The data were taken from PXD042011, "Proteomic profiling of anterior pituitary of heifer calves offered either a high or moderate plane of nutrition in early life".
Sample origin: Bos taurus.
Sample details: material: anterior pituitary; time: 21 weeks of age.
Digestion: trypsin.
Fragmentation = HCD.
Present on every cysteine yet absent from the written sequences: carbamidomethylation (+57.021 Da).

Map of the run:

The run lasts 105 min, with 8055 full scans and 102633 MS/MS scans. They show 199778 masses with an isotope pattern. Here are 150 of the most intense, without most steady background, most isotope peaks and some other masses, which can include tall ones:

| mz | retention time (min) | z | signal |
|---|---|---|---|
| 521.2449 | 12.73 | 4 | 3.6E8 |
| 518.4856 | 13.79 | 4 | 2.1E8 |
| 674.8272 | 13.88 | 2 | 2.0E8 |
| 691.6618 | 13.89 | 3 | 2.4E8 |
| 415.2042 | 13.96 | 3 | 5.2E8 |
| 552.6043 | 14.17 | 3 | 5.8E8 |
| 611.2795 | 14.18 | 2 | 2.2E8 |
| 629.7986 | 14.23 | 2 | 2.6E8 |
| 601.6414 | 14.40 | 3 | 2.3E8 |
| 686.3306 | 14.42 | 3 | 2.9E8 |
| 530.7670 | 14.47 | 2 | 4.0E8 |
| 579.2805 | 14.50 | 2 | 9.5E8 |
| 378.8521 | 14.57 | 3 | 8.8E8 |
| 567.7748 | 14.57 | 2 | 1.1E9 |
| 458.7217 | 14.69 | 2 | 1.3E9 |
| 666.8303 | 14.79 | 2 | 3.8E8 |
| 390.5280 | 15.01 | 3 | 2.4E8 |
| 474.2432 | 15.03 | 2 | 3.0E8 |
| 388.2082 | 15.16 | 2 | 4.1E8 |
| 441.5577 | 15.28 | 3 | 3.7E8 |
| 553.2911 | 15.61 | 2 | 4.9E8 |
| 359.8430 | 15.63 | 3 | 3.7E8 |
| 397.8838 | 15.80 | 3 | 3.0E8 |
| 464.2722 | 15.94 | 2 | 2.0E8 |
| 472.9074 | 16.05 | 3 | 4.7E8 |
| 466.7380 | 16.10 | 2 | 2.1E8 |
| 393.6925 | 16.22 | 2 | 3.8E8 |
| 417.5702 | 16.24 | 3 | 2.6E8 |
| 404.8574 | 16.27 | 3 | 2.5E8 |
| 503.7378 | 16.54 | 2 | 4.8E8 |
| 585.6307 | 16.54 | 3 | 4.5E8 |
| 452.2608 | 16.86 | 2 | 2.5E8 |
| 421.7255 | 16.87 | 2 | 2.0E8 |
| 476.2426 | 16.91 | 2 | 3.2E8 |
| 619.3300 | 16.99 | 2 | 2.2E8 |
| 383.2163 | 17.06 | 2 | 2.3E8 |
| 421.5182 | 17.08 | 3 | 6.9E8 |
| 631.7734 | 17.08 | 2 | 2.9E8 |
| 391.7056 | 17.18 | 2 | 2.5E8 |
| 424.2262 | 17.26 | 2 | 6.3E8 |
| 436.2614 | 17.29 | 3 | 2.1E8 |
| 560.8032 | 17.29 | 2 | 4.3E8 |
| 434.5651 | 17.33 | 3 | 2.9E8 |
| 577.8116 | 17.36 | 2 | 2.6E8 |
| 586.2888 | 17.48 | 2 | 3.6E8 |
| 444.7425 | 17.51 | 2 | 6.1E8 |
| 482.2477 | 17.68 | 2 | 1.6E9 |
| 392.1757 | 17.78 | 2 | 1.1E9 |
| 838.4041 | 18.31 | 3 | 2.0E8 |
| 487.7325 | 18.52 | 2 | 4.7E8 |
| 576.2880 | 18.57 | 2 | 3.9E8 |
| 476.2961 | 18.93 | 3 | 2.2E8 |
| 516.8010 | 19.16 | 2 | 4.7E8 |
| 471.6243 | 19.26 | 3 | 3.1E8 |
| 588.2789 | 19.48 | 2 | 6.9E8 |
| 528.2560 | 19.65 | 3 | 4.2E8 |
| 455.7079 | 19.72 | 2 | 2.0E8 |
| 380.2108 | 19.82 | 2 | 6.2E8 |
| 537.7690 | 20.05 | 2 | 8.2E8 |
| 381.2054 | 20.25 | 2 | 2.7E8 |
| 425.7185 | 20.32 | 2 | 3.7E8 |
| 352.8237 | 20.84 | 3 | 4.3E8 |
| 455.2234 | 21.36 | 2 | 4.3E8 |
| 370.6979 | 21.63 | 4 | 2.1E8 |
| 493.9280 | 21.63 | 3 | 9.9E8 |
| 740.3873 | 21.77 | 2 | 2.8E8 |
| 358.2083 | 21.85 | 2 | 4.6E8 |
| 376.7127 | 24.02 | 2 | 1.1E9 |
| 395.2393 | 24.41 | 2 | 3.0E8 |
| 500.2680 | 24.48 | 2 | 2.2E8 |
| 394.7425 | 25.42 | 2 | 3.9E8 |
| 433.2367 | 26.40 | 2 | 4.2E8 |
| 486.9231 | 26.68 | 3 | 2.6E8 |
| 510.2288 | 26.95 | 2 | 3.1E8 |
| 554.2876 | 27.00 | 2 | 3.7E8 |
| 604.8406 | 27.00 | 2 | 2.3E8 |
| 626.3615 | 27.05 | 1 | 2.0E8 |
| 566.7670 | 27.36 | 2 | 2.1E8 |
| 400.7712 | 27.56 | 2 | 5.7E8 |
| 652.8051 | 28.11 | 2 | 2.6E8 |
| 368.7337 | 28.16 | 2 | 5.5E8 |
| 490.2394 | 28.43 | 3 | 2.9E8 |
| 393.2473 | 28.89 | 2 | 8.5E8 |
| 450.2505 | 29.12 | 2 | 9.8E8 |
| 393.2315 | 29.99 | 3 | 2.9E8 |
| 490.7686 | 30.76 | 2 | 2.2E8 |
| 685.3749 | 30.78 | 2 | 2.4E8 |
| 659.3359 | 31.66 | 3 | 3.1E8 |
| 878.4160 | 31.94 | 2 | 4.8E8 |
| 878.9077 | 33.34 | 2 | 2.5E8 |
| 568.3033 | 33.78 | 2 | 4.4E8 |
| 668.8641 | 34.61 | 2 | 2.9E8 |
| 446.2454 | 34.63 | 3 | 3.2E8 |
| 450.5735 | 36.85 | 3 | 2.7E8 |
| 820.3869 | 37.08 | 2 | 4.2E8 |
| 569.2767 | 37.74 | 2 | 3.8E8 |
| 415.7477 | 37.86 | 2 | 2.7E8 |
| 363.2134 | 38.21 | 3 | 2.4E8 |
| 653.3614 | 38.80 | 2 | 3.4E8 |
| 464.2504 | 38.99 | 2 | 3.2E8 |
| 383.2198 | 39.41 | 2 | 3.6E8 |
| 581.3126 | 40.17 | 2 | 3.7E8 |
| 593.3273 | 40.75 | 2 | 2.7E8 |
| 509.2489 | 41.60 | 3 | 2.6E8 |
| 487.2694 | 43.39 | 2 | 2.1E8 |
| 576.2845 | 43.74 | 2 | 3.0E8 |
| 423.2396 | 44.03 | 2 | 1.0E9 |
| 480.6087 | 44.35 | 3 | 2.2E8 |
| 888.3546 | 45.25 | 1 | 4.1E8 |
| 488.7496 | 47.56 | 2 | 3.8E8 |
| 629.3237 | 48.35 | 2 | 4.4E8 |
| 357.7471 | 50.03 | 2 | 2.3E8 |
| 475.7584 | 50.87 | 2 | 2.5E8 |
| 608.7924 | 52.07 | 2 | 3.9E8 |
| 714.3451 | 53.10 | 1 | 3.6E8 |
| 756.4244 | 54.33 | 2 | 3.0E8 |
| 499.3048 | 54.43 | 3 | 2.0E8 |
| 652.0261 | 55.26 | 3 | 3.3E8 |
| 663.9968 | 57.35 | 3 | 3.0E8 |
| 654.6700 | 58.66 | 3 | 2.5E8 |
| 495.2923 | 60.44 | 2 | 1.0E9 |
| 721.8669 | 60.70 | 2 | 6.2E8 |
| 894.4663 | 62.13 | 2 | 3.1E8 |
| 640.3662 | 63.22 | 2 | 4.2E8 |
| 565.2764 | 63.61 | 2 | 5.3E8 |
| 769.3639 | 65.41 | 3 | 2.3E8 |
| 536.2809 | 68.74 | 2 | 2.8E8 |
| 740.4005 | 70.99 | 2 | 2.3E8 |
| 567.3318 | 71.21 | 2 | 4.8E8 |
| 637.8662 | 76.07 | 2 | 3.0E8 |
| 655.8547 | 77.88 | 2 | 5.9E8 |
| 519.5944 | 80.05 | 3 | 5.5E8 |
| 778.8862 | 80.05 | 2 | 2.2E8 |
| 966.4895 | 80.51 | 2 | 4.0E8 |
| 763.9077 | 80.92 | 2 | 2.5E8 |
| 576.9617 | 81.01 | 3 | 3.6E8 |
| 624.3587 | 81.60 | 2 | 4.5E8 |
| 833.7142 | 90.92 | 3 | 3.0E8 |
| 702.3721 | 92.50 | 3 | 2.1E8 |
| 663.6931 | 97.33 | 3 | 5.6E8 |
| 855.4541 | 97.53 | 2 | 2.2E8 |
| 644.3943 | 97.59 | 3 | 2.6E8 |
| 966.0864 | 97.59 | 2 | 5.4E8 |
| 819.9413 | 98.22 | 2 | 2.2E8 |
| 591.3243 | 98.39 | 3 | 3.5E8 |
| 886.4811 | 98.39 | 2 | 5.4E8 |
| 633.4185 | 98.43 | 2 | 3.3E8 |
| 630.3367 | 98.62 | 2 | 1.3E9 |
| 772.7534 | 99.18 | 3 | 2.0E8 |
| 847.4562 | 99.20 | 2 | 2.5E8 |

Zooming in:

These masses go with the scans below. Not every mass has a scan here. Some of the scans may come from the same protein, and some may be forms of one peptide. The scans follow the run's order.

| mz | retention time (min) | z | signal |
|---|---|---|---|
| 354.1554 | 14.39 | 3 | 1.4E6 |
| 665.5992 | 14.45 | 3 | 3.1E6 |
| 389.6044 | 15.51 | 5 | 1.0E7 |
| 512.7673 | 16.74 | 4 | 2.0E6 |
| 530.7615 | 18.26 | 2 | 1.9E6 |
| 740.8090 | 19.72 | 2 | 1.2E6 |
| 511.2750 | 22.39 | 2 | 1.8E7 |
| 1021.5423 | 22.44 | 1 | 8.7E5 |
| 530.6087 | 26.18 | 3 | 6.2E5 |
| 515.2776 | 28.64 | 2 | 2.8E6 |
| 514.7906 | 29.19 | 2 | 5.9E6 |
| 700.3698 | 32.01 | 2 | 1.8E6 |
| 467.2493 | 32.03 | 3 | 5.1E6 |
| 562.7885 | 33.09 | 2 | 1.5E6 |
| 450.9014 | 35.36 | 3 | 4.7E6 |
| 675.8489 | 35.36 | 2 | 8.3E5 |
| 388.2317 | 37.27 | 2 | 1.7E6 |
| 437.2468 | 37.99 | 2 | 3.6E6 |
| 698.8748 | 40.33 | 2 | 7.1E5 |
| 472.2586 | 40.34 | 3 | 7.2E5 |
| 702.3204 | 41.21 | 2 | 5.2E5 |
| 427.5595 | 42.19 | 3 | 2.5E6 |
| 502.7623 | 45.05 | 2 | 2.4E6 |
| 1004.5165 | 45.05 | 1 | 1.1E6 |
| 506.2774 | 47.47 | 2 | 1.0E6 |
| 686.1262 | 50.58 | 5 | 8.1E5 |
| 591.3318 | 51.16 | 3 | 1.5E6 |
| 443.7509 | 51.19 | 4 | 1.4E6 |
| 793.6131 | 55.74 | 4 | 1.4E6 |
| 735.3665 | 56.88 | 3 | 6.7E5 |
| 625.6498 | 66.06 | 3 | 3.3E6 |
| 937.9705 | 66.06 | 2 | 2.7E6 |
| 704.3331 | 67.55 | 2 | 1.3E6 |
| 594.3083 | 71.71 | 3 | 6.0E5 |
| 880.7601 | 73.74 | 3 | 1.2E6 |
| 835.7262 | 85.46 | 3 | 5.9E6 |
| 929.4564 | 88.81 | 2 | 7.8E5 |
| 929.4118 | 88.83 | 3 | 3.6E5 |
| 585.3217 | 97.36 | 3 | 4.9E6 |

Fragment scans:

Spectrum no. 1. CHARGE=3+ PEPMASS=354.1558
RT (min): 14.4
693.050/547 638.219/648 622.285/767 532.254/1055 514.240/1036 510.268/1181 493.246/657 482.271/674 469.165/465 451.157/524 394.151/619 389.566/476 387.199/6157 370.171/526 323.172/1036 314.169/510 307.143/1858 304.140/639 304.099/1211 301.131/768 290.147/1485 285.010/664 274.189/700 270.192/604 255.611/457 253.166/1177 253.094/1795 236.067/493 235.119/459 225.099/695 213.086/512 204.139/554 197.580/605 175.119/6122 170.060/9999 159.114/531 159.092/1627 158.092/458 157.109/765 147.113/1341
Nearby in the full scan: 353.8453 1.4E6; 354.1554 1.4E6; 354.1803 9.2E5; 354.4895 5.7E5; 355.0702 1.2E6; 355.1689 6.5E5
Assignments: no assignments
Peptide: not identified

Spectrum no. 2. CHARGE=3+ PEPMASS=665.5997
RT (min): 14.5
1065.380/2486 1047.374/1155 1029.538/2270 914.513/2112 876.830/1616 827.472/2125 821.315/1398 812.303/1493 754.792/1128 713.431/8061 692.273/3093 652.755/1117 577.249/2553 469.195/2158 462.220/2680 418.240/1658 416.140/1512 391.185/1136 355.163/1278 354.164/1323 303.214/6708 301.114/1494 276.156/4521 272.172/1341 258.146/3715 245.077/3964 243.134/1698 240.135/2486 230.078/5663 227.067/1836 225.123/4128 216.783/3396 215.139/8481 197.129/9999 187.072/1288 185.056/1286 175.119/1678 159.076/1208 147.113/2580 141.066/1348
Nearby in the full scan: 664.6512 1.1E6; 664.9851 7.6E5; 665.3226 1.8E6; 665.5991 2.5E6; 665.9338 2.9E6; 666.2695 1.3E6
Assignments: 147.113 (y_1 +K), 276.156 (y_2 +E), 391.185 (y_3 +D), 462.220 (y_4 +A), 577.249 (y_5 +D), 692.273 (y_6 +D), 821.315 (y_7 +E), 1065.380 (y_9 +DE), 754.792 (y_13^2), 812.303 (y_14^2 +D), 876.830 (y_15^2 +E), 243.134 (b_2 +EL), 258.146 (y_2-H2O), 1047.374 (y_9-H2O), 652.755 (y_11-H2O^2), 225.123 (b_2-H2O), 354.164 (b_3-H2O), 469.195 (b_4-H2O), 215.139 (a_2), 159.076 (DA-CO internal), 187.072 (DA internal), 227.067 (ED-H2O internal), 245.077 (ED internal)
Peptide: ELEDADEKDEEDDADEK [0.99]
From: 17S U2 SnRNP complex component HTATSF1 (HTATSF1, A0A3Q1ML81)

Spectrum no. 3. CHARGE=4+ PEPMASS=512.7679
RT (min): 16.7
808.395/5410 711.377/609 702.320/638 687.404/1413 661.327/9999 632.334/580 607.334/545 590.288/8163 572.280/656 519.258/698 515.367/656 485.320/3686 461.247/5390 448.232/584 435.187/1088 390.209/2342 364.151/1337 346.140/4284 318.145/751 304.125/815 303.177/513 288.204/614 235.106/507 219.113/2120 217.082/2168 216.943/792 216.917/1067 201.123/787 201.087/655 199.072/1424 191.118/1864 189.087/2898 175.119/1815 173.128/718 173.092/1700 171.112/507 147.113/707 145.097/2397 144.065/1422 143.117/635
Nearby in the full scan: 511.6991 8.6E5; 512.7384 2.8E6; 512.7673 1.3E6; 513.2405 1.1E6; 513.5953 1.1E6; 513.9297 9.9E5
Assignments: 147.113 (y_1 +K), 687.404 (y_6), 173.092 (b_2 +TA), 519.258 (b_9^2), 145.097 (a_2)
Peptide: TAEEPPQRQPPEPSDLKK as its M+1 isotope [0.50]
From: 17S U2 SnRNP complex component HTATSF1 (HTATSF1, A0A3Q1ML81), if the peptide is right

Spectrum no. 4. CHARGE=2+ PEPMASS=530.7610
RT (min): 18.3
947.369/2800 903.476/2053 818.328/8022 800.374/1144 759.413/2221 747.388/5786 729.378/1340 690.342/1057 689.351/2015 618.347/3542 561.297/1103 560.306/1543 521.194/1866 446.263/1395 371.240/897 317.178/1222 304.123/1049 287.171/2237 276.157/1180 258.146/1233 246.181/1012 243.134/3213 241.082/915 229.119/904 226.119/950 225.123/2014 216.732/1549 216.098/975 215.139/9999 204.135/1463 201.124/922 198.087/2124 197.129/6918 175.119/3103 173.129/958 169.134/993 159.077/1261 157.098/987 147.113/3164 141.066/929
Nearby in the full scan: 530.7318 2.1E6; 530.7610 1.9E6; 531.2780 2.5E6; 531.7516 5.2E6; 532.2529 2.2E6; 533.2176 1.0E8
Assignments: 147.113 (y_1 +K), 276.157 (y_2 +E), 446.263 (y_4 +GL), 560.306 (y_5 +N), 689.351 (y_6 +E), 243.134 (b_2 +EL), 258.146 (y_2-H2O), 800.374 (y_7-H2O), 225.123 (b_2-H2O), 215.139 (a_2)
Peptide: ELEENGLEK [0.99]
From: 17S U2 SnRNP complex component HTATSF1 (HTATSF1, A0A3Q1ML81)
Likely also present: ASGVEGTDVVK, 2+, precursor 531.28. Ions: 159.077 (b_2), 216.098 (b_3), 246.181 (y_2), 618.347 (y_6), 747.388 (y_7), 903.476 (y_9)

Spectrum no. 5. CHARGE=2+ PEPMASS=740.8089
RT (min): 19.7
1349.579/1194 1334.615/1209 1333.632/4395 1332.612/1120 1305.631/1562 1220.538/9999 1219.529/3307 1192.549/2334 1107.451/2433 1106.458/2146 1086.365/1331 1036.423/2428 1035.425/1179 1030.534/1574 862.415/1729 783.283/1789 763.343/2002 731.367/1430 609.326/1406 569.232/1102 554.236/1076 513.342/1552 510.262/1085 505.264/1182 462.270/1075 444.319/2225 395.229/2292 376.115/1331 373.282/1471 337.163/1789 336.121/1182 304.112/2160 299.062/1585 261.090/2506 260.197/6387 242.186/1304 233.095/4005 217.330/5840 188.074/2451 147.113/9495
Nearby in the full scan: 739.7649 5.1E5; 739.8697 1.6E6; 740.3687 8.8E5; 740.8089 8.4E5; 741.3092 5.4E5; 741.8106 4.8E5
Assignments: 147.113 (y_1 +K), 505.264 (y_5), 763.343 (y_7 +EE), 862.415 (y_8 +V), 1220.538 (y_12), 1349.579 (y_13 +E), 261.090 (b_2 +ME), 376.115 (b_3 +D), 233.095 (a_2)
Peptide: MEDGGEVEEAASEK [0.99]
From: 17S U2 SnRNP complex component HTATSF1 (HTATSF1, A0A3Q1ML81)

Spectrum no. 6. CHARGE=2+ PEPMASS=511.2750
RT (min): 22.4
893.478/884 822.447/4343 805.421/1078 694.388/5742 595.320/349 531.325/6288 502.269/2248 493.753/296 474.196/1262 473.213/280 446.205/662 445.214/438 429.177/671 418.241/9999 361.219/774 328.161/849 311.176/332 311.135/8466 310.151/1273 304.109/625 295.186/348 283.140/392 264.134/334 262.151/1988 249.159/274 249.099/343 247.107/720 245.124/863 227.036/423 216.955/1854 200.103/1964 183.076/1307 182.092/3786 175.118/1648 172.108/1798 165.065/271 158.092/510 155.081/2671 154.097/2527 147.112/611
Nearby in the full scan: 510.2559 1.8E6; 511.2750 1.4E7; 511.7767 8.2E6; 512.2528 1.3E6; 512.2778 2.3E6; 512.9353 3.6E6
Assignments: 175.118 (y_1 +R), 262.151 (y_2 +S), 361.219 (y_3 +V), 418.241 (y_4 +G), 531.325 (y_5 +L), 694.388 (y_6 +Y), 822.447 (y_7 +Q), 893.478 (y_8 +A), 200.103 (b_2 +QA), 328.161 (b_3 +Q), 158.092 (y_1-NH3), 245.124 (y_2-NH3), 805.421 (y_7-NH3), 182.092 (b_2-H2O), 183.076 (b_2-NH3), 310.151 (b_3-H2O), 311.135 (b_3-NH3), 473.213 (b_4-H2O), 474.196 (b_4-NH3), 172.108 (a_2), 502.269 (prec-H2O^2)
Peptide: QAQYLGVSR [0.99]
From: Adenosylhomocysteinase (AHCY, Q3MHL4)

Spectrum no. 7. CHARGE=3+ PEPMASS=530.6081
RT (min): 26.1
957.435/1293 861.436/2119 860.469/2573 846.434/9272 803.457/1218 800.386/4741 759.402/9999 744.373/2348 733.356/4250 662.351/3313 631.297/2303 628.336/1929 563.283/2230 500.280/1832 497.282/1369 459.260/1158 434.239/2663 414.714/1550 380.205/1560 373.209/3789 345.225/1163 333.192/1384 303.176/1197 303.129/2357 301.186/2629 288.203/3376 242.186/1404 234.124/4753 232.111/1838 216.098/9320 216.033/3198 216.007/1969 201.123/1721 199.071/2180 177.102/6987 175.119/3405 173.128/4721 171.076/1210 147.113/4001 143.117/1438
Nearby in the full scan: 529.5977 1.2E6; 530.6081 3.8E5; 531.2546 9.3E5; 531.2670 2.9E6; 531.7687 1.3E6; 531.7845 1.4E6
Assignments: 147.113 (y_1 +K), 733.356 (y_7), 846.434 (y_8 +I), 631.297 (b_5), 744.373 (b_6 +I), 201.123 (y_2-NH3), 414.714 (y_8-H2O^2)
Peptide: LHHNEIIPSEAMAK [0.90]
From: Out at first protein homolog (OAF, E1BLL9)

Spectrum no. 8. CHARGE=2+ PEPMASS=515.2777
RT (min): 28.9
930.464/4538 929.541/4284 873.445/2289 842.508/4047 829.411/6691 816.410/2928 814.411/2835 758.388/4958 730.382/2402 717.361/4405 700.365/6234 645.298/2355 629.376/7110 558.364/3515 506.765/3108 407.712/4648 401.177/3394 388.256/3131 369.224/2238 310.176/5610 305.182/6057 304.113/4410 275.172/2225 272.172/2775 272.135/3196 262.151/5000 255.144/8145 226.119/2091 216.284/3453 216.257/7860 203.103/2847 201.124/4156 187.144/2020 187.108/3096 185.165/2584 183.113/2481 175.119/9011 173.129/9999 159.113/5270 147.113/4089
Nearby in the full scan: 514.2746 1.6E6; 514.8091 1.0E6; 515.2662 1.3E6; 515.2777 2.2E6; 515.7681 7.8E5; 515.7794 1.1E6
Assignments: 175.119 (y_1 +R), 272.172 (y_2 +P), 629.376 (y_5 +PFL), 873.445 (y_7 +DE), 272.135 (b_2 +RD), 401.177 (b_3 +E), 645.298 (b_5 +PF), 758.388 (b_6 +L), 255.144 (y_2-NH3), 506.765 (prec-NH3^2)
Peptide: RDEPFLPR [0.99]
From: Rho GTPase-activating protein 36 (ARHGAP36, A7MB27)

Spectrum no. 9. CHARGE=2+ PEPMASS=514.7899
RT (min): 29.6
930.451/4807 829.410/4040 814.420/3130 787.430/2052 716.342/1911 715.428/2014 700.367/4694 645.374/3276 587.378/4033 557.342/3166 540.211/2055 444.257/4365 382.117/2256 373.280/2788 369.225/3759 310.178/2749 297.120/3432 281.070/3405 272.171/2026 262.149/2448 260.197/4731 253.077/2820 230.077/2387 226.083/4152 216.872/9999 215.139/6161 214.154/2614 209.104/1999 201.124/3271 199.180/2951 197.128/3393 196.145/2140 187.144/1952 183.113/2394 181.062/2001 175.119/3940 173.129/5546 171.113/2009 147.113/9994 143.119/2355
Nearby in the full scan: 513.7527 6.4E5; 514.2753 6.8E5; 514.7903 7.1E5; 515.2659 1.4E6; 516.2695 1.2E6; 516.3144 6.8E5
Assignments: 147.113 (y_1 +K), 260.197 (y_2 +L), 373.280 (y_3 +L), 587.378 (y_5 +DV), 715.428 (y_6 +Q), 226.083 (b_2-NH3), 297.120 (b_3-NH3), 540.211 (b_5-NH3)
Peptide: QNAQDVLLK [0.99]
From: Laminin subunit beta-1 (LAMB1, F1MNT4)

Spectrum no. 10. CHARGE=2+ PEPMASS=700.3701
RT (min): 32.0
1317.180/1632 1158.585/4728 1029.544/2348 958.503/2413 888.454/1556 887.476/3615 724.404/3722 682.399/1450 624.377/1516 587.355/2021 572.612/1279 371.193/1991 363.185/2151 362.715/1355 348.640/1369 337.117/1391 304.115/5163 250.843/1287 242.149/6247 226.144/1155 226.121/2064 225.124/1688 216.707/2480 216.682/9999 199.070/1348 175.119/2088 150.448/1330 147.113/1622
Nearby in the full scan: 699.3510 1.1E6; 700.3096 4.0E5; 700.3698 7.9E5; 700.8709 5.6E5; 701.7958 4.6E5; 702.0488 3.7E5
Assignments: 175.119 (y_1 +R), 587.355 (y_5), 724.404 (y_6 +H), 362.715 (y_6^2), 887.476 (y_7 +Y), 958.503 (y_8 +A), 1029.544 (y_9 +A), 1158.585 (y_10 +E), 242.149 (b_2 +LQ), 371.193 (b_3 +E), 225.124 (b_2-NH3)
Peptide: LQEAAYHELVAR [0.99]
From: Rho GTPase-activating protein 36 (ARHGAP36, A7MB27)

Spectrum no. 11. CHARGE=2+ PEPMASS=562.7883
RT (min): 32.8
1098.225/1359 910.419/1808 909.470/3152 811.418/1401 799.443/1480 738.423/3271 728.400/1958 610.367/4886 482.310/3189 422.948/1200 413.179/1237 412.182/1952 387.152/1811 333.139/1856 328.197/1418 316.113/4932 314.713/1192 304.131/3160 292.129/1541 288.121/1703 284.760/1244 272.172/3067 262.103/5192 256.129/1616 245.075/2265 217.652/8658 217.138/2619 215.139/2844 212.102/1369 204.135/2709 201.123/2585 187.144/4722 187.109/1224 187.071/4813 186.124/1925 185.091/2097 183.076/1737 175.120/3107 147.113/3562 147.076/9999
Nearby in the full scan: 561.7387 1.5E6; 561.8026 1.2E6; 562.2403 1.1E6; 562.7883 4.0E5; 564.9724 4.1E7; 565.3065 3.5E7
Assignments: 175.120 (y_1 +R), 272.172 (y_2 +P), 482.310 (y_4 +PL), 610.367 (y_6 +GA), 738.423 (y_8 +GA), 316.113 (b_3 +(+42.01)-SAD), 387.152 (b_4 +A), 183.076 (b_2-H2O), 288.121 (a_3)
Peptide: (+42.01)-SADAGAGAPLPR [0.99]
From: Na(+)/H(+) exchange regulatory cofactor NHE-RF1 (NHERF1, Q3SZK8)

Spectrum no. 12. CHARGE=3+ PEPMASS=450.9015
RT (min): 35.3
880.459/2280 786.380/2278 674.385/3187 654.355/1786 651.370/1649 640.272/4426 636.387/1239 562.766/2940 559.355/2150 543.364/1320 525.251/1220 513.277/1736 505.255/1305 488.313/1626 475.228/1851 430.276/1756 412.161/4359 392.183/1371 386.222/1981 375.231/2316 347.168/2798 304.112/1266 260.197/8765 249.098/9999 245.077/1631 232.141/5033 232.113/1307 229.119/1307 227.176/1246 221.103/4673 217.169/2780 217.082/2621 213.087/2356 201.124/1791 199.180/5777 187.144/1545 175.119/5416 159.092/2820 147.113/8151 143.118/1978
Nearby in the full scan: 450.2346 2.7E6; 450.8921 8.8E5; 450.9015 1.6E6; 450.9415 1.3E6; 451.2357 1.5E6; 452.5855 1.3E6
Assignments: 147.113 (y_1 +K), 636.387 (y_5), 880.459 (y_7 +DE), 505.255 (y_8^2 +E), 562.766 (y_9^2 +D), 227.176 (b_2 +LL), 199.180 (a_2)
Peptide: LLDEDEIRGYK [0.99]
From: 17S U2 SnRNP complex component HTATSF1 (HTATSF1, A0A3Q1ML81)

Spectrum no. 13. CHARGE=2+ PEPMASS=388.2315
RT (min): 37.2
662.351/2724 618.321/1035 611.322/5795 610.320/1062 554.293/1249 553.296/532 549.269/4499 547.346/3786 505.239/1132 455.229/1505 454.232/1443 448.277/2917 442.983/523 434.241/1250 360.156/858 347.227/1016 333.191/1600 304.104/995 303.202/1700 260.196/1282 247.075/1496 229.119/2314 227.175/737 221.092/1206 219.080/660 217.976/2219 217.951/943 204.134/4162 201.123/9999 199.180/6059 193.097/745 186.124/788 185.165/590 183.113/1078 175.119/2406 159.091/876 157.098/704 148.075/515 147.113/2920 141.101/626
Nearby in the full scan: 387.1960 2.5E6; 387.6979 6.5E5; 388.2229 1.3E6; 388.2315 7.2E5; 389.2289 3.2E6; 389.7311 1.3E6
Assignments: 147.113 (y_1 +K), 260.196 (y_2 +L), 347.227 (y_3 +S), 448.277 (y_4 +T), 547.346 (y_5 +V), 229.119 (b_2 +DL), 201.123 (a_2)
Peptide: DLVTSLK [0.85]
From: Prolyl 4-hydroxylase subunit alpha-1 (P4HA1, Q1RMU3)

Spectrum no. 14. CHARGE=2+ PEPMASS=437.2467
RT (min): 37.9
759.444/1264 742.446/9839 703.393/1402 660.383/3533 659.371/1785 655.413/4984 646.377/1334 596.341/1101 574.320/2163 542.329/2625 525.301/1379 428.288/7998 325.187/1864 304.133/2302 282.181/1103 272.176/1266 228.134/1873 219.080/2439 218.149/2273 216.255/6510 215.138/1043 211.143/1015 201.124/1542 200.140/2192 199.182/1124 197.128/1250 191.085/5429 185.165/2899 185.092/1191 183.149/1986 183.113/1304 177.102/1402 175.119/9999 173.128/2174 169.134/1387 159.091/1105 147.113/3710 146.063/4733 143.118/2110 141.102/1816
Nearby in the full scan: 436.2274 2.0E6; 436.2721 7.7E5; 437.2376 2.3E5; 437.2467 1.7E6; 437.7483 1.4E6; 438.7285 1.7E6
Assignments: 147.113 (y_1 +K), 218.149 (y_2 +A), 428.288 (y_4 +PI), 542.329 (y_5 +N), 655.413 (y_6 +L), 742.446 (y_7 +S), 219.080 (b_2 +MS), 200.140 (y_2-H2O), 201.124 (y_2-NH3), 525.301 (y_5-NH3), 191.085 (a_2), 282.181 (PIA internal), 325.187 (LNP internal)
Peptide: MSLNPIAK [0.99]
From: Rho GTPase-activating protein 36 (ARHGAP36, A7MB27)

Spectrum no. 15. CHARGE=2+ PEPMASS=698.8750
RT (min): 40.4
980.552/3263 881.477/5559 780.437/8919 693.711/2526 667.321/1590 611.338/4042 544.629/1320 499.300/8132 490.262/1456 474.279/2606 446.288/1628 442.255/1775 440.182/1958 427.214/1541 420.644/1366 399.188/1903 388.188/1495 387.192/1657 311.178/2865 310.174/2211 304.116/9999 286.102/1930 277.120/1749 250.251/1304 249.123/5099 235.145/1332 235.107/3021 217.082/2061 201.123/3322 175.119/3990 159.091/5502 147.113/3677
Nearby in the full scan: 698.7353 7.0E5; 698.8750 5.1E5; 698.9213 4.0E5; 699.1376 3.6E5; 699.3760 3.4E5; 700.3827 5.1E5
Assignments: 175.119 (y_1 +R), 499.300 (y_4 +PQV), 780.437 (y_7 +PSP), 881.477 (y_8 +T), 980.552 (y_9 +V), 217.082 (b_2 +TD), 304.116 (b_3 +S), 286.102 (b_3-H2O), 399.188 (b_4-H2O), 201.123 (SI internal)
Peptide: TDSIVTPSPPQVR [0.99]
From: Mitochondrial fission factor (MFF, A0A3Q1MNF4)

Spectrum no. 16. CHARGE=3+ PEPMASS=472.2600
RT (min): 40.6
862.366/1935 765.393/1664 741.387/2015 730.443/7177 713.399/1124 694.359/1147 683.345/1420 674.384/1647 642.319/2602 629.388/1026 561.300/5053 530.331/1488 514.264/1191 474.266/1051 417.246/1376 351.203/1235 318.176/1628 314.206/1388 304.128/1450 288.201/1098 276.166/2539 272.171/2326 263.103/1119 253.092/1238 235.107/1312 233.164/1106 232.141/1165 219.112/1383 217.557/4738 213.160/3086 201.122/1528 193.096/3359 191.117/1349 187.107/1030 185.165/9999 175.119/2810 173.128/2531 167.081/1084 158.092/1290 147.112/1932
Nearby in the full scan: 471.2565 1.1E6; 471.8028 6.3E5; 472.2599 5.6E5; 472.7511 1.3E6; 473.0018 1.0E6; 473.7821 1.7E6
Assignments: 175.119 (y_1 +R), 232.141 (y_2 +G), 474.266 (y_4 +LE), 561.300 (y_5 +S), 674.384 (y_6 +L), 514.264 (b_4), 642.319 (b_5 +Q), 741.387 (b_6 +V), 158.092 (y_1-NH3), 191.117 (b_3-H2O^2), 314.206 (LSL internal)
Peptide: LREDQVLSLEGR [0.99]
From: Probable proline--tRNA ligase, mitochondrial (PARS2, A0AAA9T877)

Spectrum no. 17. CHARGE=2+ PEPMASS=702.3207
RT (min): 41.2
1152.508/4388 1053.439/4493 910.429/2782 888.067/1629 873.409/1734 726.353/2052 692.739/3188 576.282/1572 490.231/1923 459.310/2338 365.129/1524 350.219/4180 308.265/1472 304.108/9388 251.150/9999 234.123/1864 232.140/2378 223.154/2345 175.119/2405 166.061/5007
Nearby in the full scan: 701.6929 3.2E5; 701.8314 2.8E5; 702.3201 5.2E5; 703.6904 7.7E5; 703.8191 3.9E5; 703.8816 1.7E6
Assignments: 175.119 (y_1 +R), 232.140 (y_2 +G), 726.353 (y_6)
Peptide: AESGWFHVEEGR [0.90]
From: 17S U2 SnRNP complex component HTATSF1 (HTATSF1, A0A3Q1ML81)

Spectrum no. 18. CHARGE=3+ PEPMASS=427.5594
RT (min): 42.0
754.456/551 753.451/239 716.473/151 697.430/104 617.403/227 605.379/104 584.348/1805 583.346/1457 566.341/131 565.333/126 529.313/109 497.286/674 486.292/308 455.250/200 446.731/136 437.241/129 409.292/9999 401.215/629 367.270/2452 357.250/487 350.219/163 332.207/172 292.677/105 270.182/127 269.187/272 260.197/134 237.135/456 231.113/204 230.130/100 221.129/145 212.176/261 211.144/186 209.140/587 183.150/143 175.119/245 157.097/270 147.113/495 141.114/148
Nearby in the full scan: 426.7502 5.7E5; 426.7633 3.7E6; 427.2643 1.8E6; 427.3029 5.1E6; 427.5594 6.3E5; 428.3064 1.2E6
Assignments: 175.119 (y_1 +R), 401.215 (y_3 +PE), 529.313 (y_4 +K), 446.731 (y_7^2 +SEF)
Peptide: QFLSEFKPER [0.90]
From: Rho GTPase-activating protein 36 (ARHGAP36, A7MB27)
Likely also present: VGLPPLEK, 2+, precursor 426.76. Ions: 147.113 (y_1), 157.097 (b_2), 270.182 (b_3), 486.292 (y_4), 583.346 (y_5), 753.451 (y_7)

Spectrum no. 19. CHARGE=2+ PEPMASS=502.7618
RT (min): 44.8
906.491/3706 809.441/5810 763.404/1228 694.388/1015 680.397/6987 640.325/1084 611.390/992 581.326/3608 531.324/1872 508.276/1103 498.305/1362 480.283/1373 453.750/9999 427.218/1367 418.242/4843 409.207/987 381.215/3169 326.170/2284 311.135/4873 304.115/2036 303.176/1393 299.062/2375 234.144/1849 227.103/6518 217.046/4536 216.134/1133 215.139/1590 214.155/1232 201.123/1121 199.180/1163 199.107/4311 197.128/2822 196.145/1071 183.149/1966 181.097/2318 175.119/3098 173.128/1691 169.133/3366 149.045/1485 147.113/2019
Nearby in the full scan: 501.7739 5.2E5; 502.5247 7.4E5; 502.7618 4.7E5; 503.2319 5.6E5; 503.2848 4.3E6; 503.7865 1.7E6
Relative to scan 6, the neutral mass is about 17.03 Da lighter. Shared peaks include that scan's y_1, y_4, y_5 and y_6. Shifted by that mass: scan 6's b_3 to 311.135.
Assignments: 175.119 (y_1 +R), 418.242 (y_4 +GVS), 531.324 (y_5 +L), 694.388 (y_6 +Y), 311.135 (b_3 +(-17.03)-QAQ)
Peptide: (-17.03)-QAQYLGVSR [0.90]
From: Adenosylhomocysteinase (AHCY, Q3MHL4)
Likely also present: VPEVTVFSK, 2+, precursor 503.29. Ions: 147.113 (y_1), 197.128 (b_2), 234.144 (y_2), 326.170 (b_3), 381.215 (y_3), 480.283 (y_4), 581.326 (y_5), 680.397 (y_6), 809.441 (y_7), 906.491 (y_8)

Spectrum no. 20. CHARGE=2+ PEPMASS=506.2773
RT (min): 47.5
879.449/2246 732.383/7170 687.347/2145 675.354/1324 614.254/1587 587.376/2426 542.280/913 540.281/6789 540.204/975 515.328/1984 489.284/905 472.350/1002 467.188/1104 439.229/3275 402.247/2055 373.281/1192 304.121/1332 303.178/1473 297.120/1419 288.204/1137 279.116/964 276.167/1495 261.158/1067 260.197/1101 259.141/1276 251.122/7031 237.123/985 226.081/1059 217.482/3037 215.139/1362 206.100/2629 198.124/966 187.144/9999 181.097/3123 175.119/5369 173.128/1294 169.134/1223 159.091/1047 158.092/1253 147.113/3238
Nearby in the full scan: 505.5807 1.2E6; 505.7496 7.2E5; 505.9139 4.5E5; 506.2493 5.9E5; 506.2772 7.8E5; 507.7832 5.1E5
Against scan 9, this peptide measures about 17.03 Da lighter. The peaks in common include that scan's y_1, y_2, y_3 and y_5.
Assignments: 147.113 (y_1 +K), 260.197 (y_2 +L), 373.281 (y_3 +L), 472.350 (y_4 +V), 587.376 (y_5 +D), 226.081 (b_2 +(-17.03)-QN), 297.120 (b_3 +A), 540.204 (b_5 +QD)
Peptide: (-17.03)-QNAQDVLLK [0.90]
From: Laminin subunit beta-1 (LAMB1, F1MNT4)

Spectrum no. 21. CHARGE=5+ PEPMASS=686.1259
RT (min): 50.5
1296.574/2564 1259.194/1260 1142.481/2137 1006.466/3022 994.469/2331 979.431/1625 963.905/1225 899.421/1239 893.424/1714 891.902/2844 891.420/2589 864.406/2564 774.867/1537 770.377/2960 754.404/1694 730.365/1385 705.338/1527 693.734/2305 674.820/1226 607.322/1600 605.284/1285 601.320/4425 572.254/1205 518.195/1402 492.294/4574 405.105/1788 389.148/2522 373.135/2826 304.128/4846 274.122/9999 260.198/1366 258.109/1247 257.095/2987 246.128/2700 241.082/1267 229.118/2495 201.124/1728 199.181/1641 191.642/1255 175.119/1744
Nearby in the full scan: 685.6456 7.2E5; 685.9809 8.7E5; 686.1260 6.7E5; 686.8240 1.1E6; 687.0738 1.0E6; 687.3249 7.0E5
Assignments: 601.320 (y_5), 730.365 (y_6 +E), 1006.466 (y_8 +FE), 893.424 (b_7), 774.867 (b_14^2)
Peptide: VRHFSEHPGTSQANVQAAATEMAFEEPIDEK [0.60]
From: 17S U2 SnRNP complex component HTATSF1 (HTATSF1, A0A3Q1ML81), if the peptide is right
Likely also present: LCDEQLSSQSHYDFGLR, 3+, precursor 685.65. Ions: 175.119 (y_1), 274.122 (b_2), 389.148 (b_3), 492.294 (y_4), 607.322 (y_5), 770.377 (y_6), 994.469 (y_8)

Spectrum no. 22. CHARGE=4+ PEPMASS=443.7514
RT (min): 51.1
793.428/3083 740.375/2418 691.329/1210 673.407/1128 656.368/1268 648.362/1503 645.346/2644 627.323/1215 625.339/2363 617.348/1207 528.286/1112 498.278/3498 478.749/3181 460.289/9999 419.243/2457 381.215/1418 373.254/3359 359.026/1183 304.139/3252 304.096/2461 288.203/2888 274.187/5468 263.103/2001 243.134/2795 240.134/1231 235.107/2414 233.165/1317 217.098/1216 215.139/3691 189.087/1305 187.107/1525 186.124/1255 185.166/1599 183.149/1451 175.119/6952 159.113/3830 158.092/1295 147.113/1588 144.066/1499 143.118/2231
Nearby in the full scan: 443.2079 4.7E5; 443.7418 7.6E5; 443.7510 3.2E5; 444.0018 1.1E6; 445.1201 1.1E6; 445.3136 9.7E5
Assignments: 175.119 (y_1 +R), 274.187 (y_2 +V), 373.254 (y_3 +V), 460.289 (y_4 +S), 186.124 (b_3^2 +TRL), 656.368 (b_6 +GID), 793.428 (b_7 +H), 478.749 (b_8^2 +Y), 528.286 (b_9^2 +V), 158.092 (y_1-NH3)
Peptide: TRLGIDHYVASVSVVR [0.99]
From: Rho GTPase-activating protein 36 (ARHGAP36, A7MB27)

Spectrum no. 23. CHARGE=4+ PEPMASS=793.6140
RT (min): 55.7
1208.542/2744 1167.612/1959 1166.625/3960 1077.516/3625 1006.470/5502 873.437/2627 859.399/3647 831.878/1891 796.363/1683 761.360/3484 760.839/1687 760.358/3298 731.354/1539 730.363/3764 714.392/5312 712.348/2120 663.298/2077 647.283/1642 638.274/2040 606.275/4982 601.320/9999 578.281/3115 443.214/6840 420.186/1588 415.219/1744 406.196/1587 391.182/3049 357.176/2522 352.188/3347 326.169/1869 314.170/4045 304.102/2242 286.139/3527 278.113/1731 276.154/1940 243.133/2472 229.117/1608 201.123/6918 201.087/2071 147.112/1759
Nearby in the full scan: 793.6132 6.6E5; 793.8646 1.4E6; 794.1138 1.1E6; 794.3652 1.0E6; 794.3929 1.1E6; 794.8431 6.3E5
Assignments: 147.112 (y_1 +K), 276.154 (y_2 +E), 391.182 (y_3 +D), 601.320 (y_5 +PI), 730.363 (y_6 +E), 859.399 (y_7 +E), 1006.470 (y_8 +F), 1077.516 (y_9 +A), 1208.542 (y_10 +M), 638.274 (b_5), 647.283 (b_12^2), 760.839 (b_14^2 +VQ), 796.363 (b_15^2 +A), 831.878 (b_16^2 +A), 712.348 (y_6-H2O), 357.176 (y_6-NH3^2), 201.123 (ID-CO internal), 229.117 (ID internal), 326.169 (PID internal)
Peptide: HFSEHPGTSQANVQAAATEMAFEEPIDEK [0.99]
From: 17S U2 SnRNP complex component HTATSF1 (HTATSF1, A0A3Q1ML81)

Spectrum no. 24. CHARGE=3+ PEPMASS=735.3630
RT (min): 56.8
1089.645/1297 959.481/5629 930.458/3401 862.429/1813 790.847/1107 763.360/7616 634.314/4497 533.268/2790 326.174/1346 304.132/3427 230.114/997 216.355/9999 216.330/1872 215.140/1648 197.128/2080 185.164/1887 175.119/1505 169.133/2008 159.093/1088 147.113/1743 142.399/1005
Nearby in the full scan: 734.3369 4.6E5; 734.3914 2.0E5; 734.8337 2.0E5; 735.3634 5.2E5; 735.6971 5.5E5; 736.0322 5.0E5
Assignments: 175.119 (y_1 +R), 533.268 (y_5), 634.314 (y_6 +T), 763.360 (y_7 +E), 862.429 (y_8 +V), 959.481 (y_9 +P), 930.458 (b_8), 169.133 (PV-CO internal), 197.128 (PV internal), 326.174 (PVE internal)
Peptide: IKMEEDALLSDPVETSAEAR [0.90]
From: Rho GTPase-activating protein 36 (ARHGAP36, A7MB27)

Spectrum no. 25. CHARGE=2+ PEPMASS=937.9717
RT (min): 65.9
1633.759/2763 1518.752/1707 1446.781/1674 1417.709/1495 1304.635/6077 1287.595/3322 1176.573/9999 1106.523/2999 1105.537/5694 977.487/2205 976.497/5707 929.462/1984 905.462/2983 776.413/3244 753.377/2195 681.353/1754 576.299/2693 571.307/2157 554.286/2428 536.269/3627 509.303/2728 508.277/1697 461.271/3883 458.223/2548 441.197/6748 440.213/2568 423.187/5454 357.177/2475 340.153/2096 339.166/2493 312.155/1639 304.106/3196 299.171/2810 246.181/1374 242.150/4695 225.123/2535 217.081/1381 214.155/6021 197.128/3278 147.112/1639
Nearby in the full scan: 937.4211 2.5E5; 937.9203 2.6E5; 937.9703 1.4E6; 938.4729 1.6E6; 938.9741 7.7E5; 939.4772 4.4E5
Assignments: 147.112 (y_1 +K), 246.181 (y_2 +V), 461.271 (y_4 +NT), 576.299 (y_5 +D), 776.413 (y_7 +SL), 905.462 (y_8 +E), 976.497 (y_9 +A), 1105.537 (y_10 +E), 1176.573 (y_11 +A), 1304.635 (y_12 +Q), 1417.709 (y_13 +L), 1518.752 (y_14 +T), 242.150 (b_2 +QL), 357.177 (b_3 +D), 458.223 (b_4 +T), 571.307 (b_5 +L), 1287.595 (y_12-NH3), 225.123 (b_2-NH3), 339.166 (b_3-H2O), 340.153 (b_3-NH3), 440.213 (b_4-H2O), 441.197 (b_4-NH3), 554.286 (b_5-NH3), 681.353 (b_6-H2O), 753.377 (b_7-NH3), 214.155 (a_2), 929.462 (prec-NH3^2), 217.081 (DT internal)
Peptide: QLDTLQAEAESLDNTVK [0.99]
From: Laminin subunit beta-1 (LAMB1, F1MNT4)

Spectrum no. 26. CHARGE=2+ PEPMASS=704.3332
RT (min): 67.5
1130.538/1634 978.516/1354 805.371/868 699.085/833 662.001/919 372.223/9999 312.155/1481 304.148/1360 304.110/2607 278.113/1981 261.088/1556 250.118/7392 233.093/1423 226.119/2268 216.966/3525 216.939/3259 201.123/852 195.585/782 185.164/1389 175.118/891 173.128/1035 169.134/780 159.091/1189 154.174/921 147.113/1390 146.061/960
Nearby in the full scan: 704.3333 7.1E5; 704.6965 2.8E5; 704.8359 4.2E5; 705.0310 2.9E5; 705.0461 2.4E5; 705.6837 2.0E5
Assignments: 147.113 (y_1 +K), 372.223 (y_3 +PQ), 1130.538 (y_9), 278.113 (b_2 +NY), 261.088 (b_2-NH3), 250.118 (a_2), 226.119 (PQ internal)
Peptide: NYSFDFYVPQK [0.90]
From: Out at first protein homolog (OAF, E1BLL9)

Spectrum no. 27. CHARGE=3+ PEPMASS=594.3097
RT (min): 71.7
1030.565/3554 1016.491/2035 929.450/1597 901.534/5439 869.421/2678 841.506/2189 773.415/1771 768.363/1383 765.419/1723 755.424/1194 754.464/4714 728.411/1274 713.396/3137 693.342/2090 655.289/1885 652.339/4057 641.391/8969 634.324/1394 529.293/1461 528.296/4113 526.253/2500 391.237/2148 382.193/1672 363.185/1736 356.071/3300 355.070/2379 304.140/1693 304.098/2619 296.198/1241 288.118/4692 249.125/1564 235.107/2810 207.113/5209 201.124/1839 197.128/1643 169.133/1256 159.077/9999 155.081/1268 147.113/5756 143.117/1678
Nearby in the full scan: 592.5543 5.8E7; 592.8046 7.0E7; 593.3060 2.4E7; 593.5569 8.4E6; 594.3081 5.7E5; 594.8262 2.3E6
Assignments: 147.113 (y_1 +K), 363.185 (y_3 +SE), 526.253 (y_4 +Y), 655.289 (y_5 +E), 768.363 (y_6 +L), 869.421 (y_7 +T), 1016.491 (y_8 +F), 652.339 (b_7), 765.419 (b_8 +I), 634.324 (b_7-H2O)
Peptide: HGLSTVGIFTLEYSEK [0.99]
From: Rho GTPase-activating protein 36 (ARHGAP36, A7MB27)

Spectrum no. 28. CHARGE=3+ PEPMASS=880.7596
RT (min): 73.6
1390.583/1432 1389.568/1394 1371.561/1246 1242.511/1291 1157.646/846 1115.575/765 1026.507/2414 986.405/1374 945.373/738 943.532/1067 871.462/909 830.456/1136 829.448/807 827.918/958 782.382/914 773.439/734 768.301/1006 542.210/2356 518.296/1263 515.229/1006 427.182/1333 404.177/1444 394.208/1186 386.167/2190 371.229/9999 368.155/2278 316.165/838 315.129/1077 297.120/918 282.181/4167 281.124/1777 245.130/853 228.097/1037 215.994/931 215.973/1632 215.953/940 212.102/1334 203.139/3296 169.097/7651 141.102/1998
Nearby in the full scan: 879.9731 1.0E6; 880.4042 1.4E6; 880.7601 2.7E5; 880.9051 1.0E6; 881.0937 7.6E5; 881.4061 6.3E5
Assignments: 782.382 (y_8), 1026.507 (y_10 +PF), 212.102 (b_2 +NP), 281.124 (b_3-H2O), 394.208 (b_4-H2O)
Peptide: NPSLPSKLDPFESSDPFSSSTVSSK [0.60]
From: Epidermal growth factor receptor substrate 15-like 1 (EPS15L1, A0A3Q1MMI6), if the peptide is right

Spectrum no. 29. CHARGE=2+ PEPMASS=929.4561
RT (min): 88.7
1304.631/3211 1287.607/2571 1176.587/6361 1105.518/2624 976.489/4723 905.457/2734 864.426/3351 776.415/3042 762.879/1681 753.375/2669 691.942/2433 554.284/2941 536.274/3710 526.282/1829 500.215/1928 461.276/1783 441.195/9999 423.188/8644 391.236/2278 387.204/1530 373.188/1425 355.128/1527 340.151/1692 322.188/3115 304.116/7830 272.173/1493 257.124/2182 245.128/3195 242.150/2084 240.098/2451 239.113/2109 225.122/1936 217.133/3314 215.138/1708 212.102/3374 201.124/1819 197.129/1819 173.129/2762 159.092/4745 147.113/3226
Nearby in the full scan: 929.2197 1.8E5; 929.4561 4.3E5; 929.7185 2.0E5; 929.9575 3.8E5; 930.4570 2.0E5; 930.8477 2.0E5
Compared with scan 25, the neutral mass is about 17.03 Da lighter. Recurring here: scan 25's y_1, y_4, y_7, y_8, y_9, y_10, y_11 and y_12. Shifted by that mass: that scan's b_2 to 225.122, b_3 to 340.151, b_4 to 441.195, b_5 to 554.284.
Assignments: 147.113 (y_1 +K), 461.276 (y_4 +NTV), 776.415 (y_7 +SLD), 905.457 (y_8 +E), 976.489 (y_9 +A), 1105.518 (y_10 +E), 1176.587 (y_11 +A), 1304.631 (y_12 +Q), 225.122 (b_2 +(-17.03)-QL), 340.151 (b_3 +D), 441.195 (b_4 +T), 554.284 (b_5 +L), 753.375 (b_7 +QA), 1287.607 (y_12-NH3), 423.188 (b_4-H2O), 536.274 (b_5-H2O), 864.426 (b_8-H2O), 197.129 (a_2), 173.129 (SL-CO internal), 201.124 (SL internal), 215.138 (TL internal), 242.150 (LQ internal)
Peptide: (-17.03)-QLDTLQAEAESLDNTVK [0.99]
From: Laminin subunit beta-1 (LAMB1, F1MNT4)

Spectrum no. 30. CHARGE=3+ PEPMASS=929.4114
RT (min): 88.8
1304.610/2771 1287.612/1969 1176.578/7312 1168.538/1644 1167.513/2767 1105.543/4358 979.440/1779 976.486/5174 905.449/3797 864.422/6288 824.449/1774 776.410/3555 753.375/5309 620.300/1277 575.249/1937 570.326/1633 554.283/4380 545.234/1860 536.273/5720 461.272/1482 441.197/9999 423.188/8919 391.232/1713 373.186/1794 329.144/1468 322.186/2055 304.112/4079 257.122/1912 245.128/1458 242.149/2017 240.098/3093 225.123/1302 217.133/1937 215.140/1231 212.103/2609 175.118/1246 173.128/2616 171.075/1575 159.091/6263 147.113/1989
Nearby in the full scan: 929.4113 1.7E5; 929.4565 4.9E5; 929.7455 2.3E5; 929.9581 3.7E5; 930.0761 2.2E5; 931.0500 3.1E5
Assignments: 147.113 (y_1 +K), 391.232 (y_3 +PF), 620.300 (y_6 +GGD), 864.422 (y_8 +PF), 979.440 (y_9 +D), 1167.513 (y_11 +ST), 545.234 (b_5)
Peptide: GDPFQSDPFAEQQTASTDPFGGDPFK [0.90]
From: Epidermal growth factor receptor substrate 15-like 1 (EPS15L1, A0A3Q1MMI6)

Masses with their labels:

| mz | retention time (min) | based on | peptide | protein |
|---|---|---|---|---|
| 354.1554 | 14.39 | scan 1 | unknown | - |
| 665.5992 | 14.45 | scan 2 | ELEDADEKDEEDDADEK | HTATSF1 |
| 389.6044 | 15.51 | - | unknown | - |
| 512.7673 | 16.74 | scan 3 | TAEEPPQRQPPEPSDLKK as its M+1 isotope (uncertain) | HTATSF1, if the peptide is right |
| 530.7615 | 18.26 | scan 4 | ELEENGLEK | HTATSF1 |
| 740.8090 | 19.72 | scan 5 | MEDGGEVEEAASEK | HTATSF1 |
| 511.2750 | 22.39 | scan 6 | QAQYLGVSR | AHCY |
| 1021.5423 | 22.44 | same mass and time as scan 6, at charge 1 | QAQYLGVSR | AHCY |
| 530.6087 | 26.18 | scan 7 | LHHNEIIPSEAMAK | OAF |
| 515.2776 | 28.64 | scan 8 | RDEPFLPR | ARHGAP36 |
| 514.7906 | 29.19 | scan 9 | QNAQDVLLK | LAMB1 |
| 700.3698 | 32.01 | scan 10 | LQEAAYHELVAR | ARHGAP36 |
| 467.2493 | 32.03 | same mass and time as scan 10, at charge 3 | LQEAAYHELVAR | ARHGAP36 |
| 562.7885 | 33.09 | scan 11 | (+42.01)-SADAGAGAPLPR | NHERF1 |
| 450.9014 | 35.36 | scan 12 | LLDEDEIRGYK | HTATSF1 |
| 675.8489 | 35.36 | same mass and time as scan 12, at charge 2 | LLDEDEIRGYK | HTATSF1 |
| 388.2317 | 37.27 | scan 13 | DLVTSLK | P4HA1 |
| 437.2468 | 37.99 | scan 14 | MSLNPIAK | ARHGAP36 |
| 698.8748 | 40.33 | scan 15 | TDSIVTPSPPQVR | MFF |
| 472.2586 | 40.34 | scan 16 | LREDQVLSLEGR | PARS2 |
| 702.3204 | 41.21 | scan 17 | AESGWFHVEEGR | HTATSF1 |
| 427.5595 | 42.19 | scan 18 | QFLSEFKPER | ARHGAP36 |
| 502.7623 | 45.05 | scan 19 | (-17.03)-QAQYLGVSR | AHCY |
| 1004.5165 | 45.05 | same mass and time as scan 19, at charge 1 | (-17.03)-QAQYLGVSR | AHCY |
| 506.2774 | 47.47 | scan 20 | (-17.03)-QNAQDVLLK | LAMB1 |
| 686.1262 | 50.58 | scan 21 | VRHFSEHPGTSQANVQAAATEMAFEEPIDEK (uncertain) | HTATSF1, if the peptide is right |
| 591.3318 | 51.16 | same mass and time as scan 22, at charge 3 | TRLGIDHYVASVSVVR | ARHGAP36 |
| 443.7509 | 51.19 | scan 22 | TRLGIDHYVASVSVVR | ARHGAP36 |
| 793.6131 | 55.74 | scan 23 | HFSEHPGTSQANVQAAATEMAFEEPIDEK | HTATSF1 |
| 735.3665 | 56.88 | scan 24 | IKMEEDALLSDPVETSAEAR | ARHGAP36 |
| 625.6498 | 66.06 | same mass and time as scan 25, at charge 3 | QLDTLQAEAESLDNTVK | LAMB1 |
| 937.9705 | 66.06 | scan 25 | QLDTLQAEAESLDNTVK | LAMB1 |
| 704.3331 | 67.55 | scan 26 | NYSFDFYVPQK | OAF |
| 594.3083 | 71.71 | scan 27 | HGLSTVGIFTLEYSEK | ARHGAP36 |
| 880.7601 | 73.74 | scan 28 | NPSLPSKLDPFESSDPFSSSTVSSK (uncertain) | EPS15L1, if the peptide is right |
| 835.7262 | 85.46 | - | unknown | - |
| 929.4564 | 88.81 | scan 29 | (-17.03)-QLDTLQAEAESLDNTVK | LAMB1 |
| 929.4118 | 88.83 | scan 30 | GDPFQSDPFAEQQTASTDPFGGDPFK | EPS15L1 |
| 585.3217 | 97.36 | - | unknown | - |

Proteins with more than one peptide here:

- Scans 2, 4, 5, 12, 17 and 23: 6 peptides of 17S U2 SnRNP complex component HTATSF1 (HTATSF1, A0A3Q1ML81). These scans cover residues 120-131, 200-210, 401-429, 434-447, 581-589 and 672-688 of its 773 residues. Scans 3 and 21 may belong here too.
- Scans 7 and 26: 2 peptides of Out at first protein homolog (OAF, E1BLL9). These scans cover residues 118-131 and 263-273 of its 305 residues.
- Scans 8, 10, 14, 18, 22, 24 and 27: 7 peptides of Rho GTPase-activating protein 36 (ARHGAP36, A7MB27). These scans cover residues 45-66, 153-160, 209-216, 232-247, 384-399 and 447-466 of its 530 residues.
- Scans 9, 20, 25 and 29: 2 peptides of Laminin subunit beta-1 (LAMB1, F1MNT4). These scans cover residues 1284-1300 and 1477-1485 of its 1786 residues.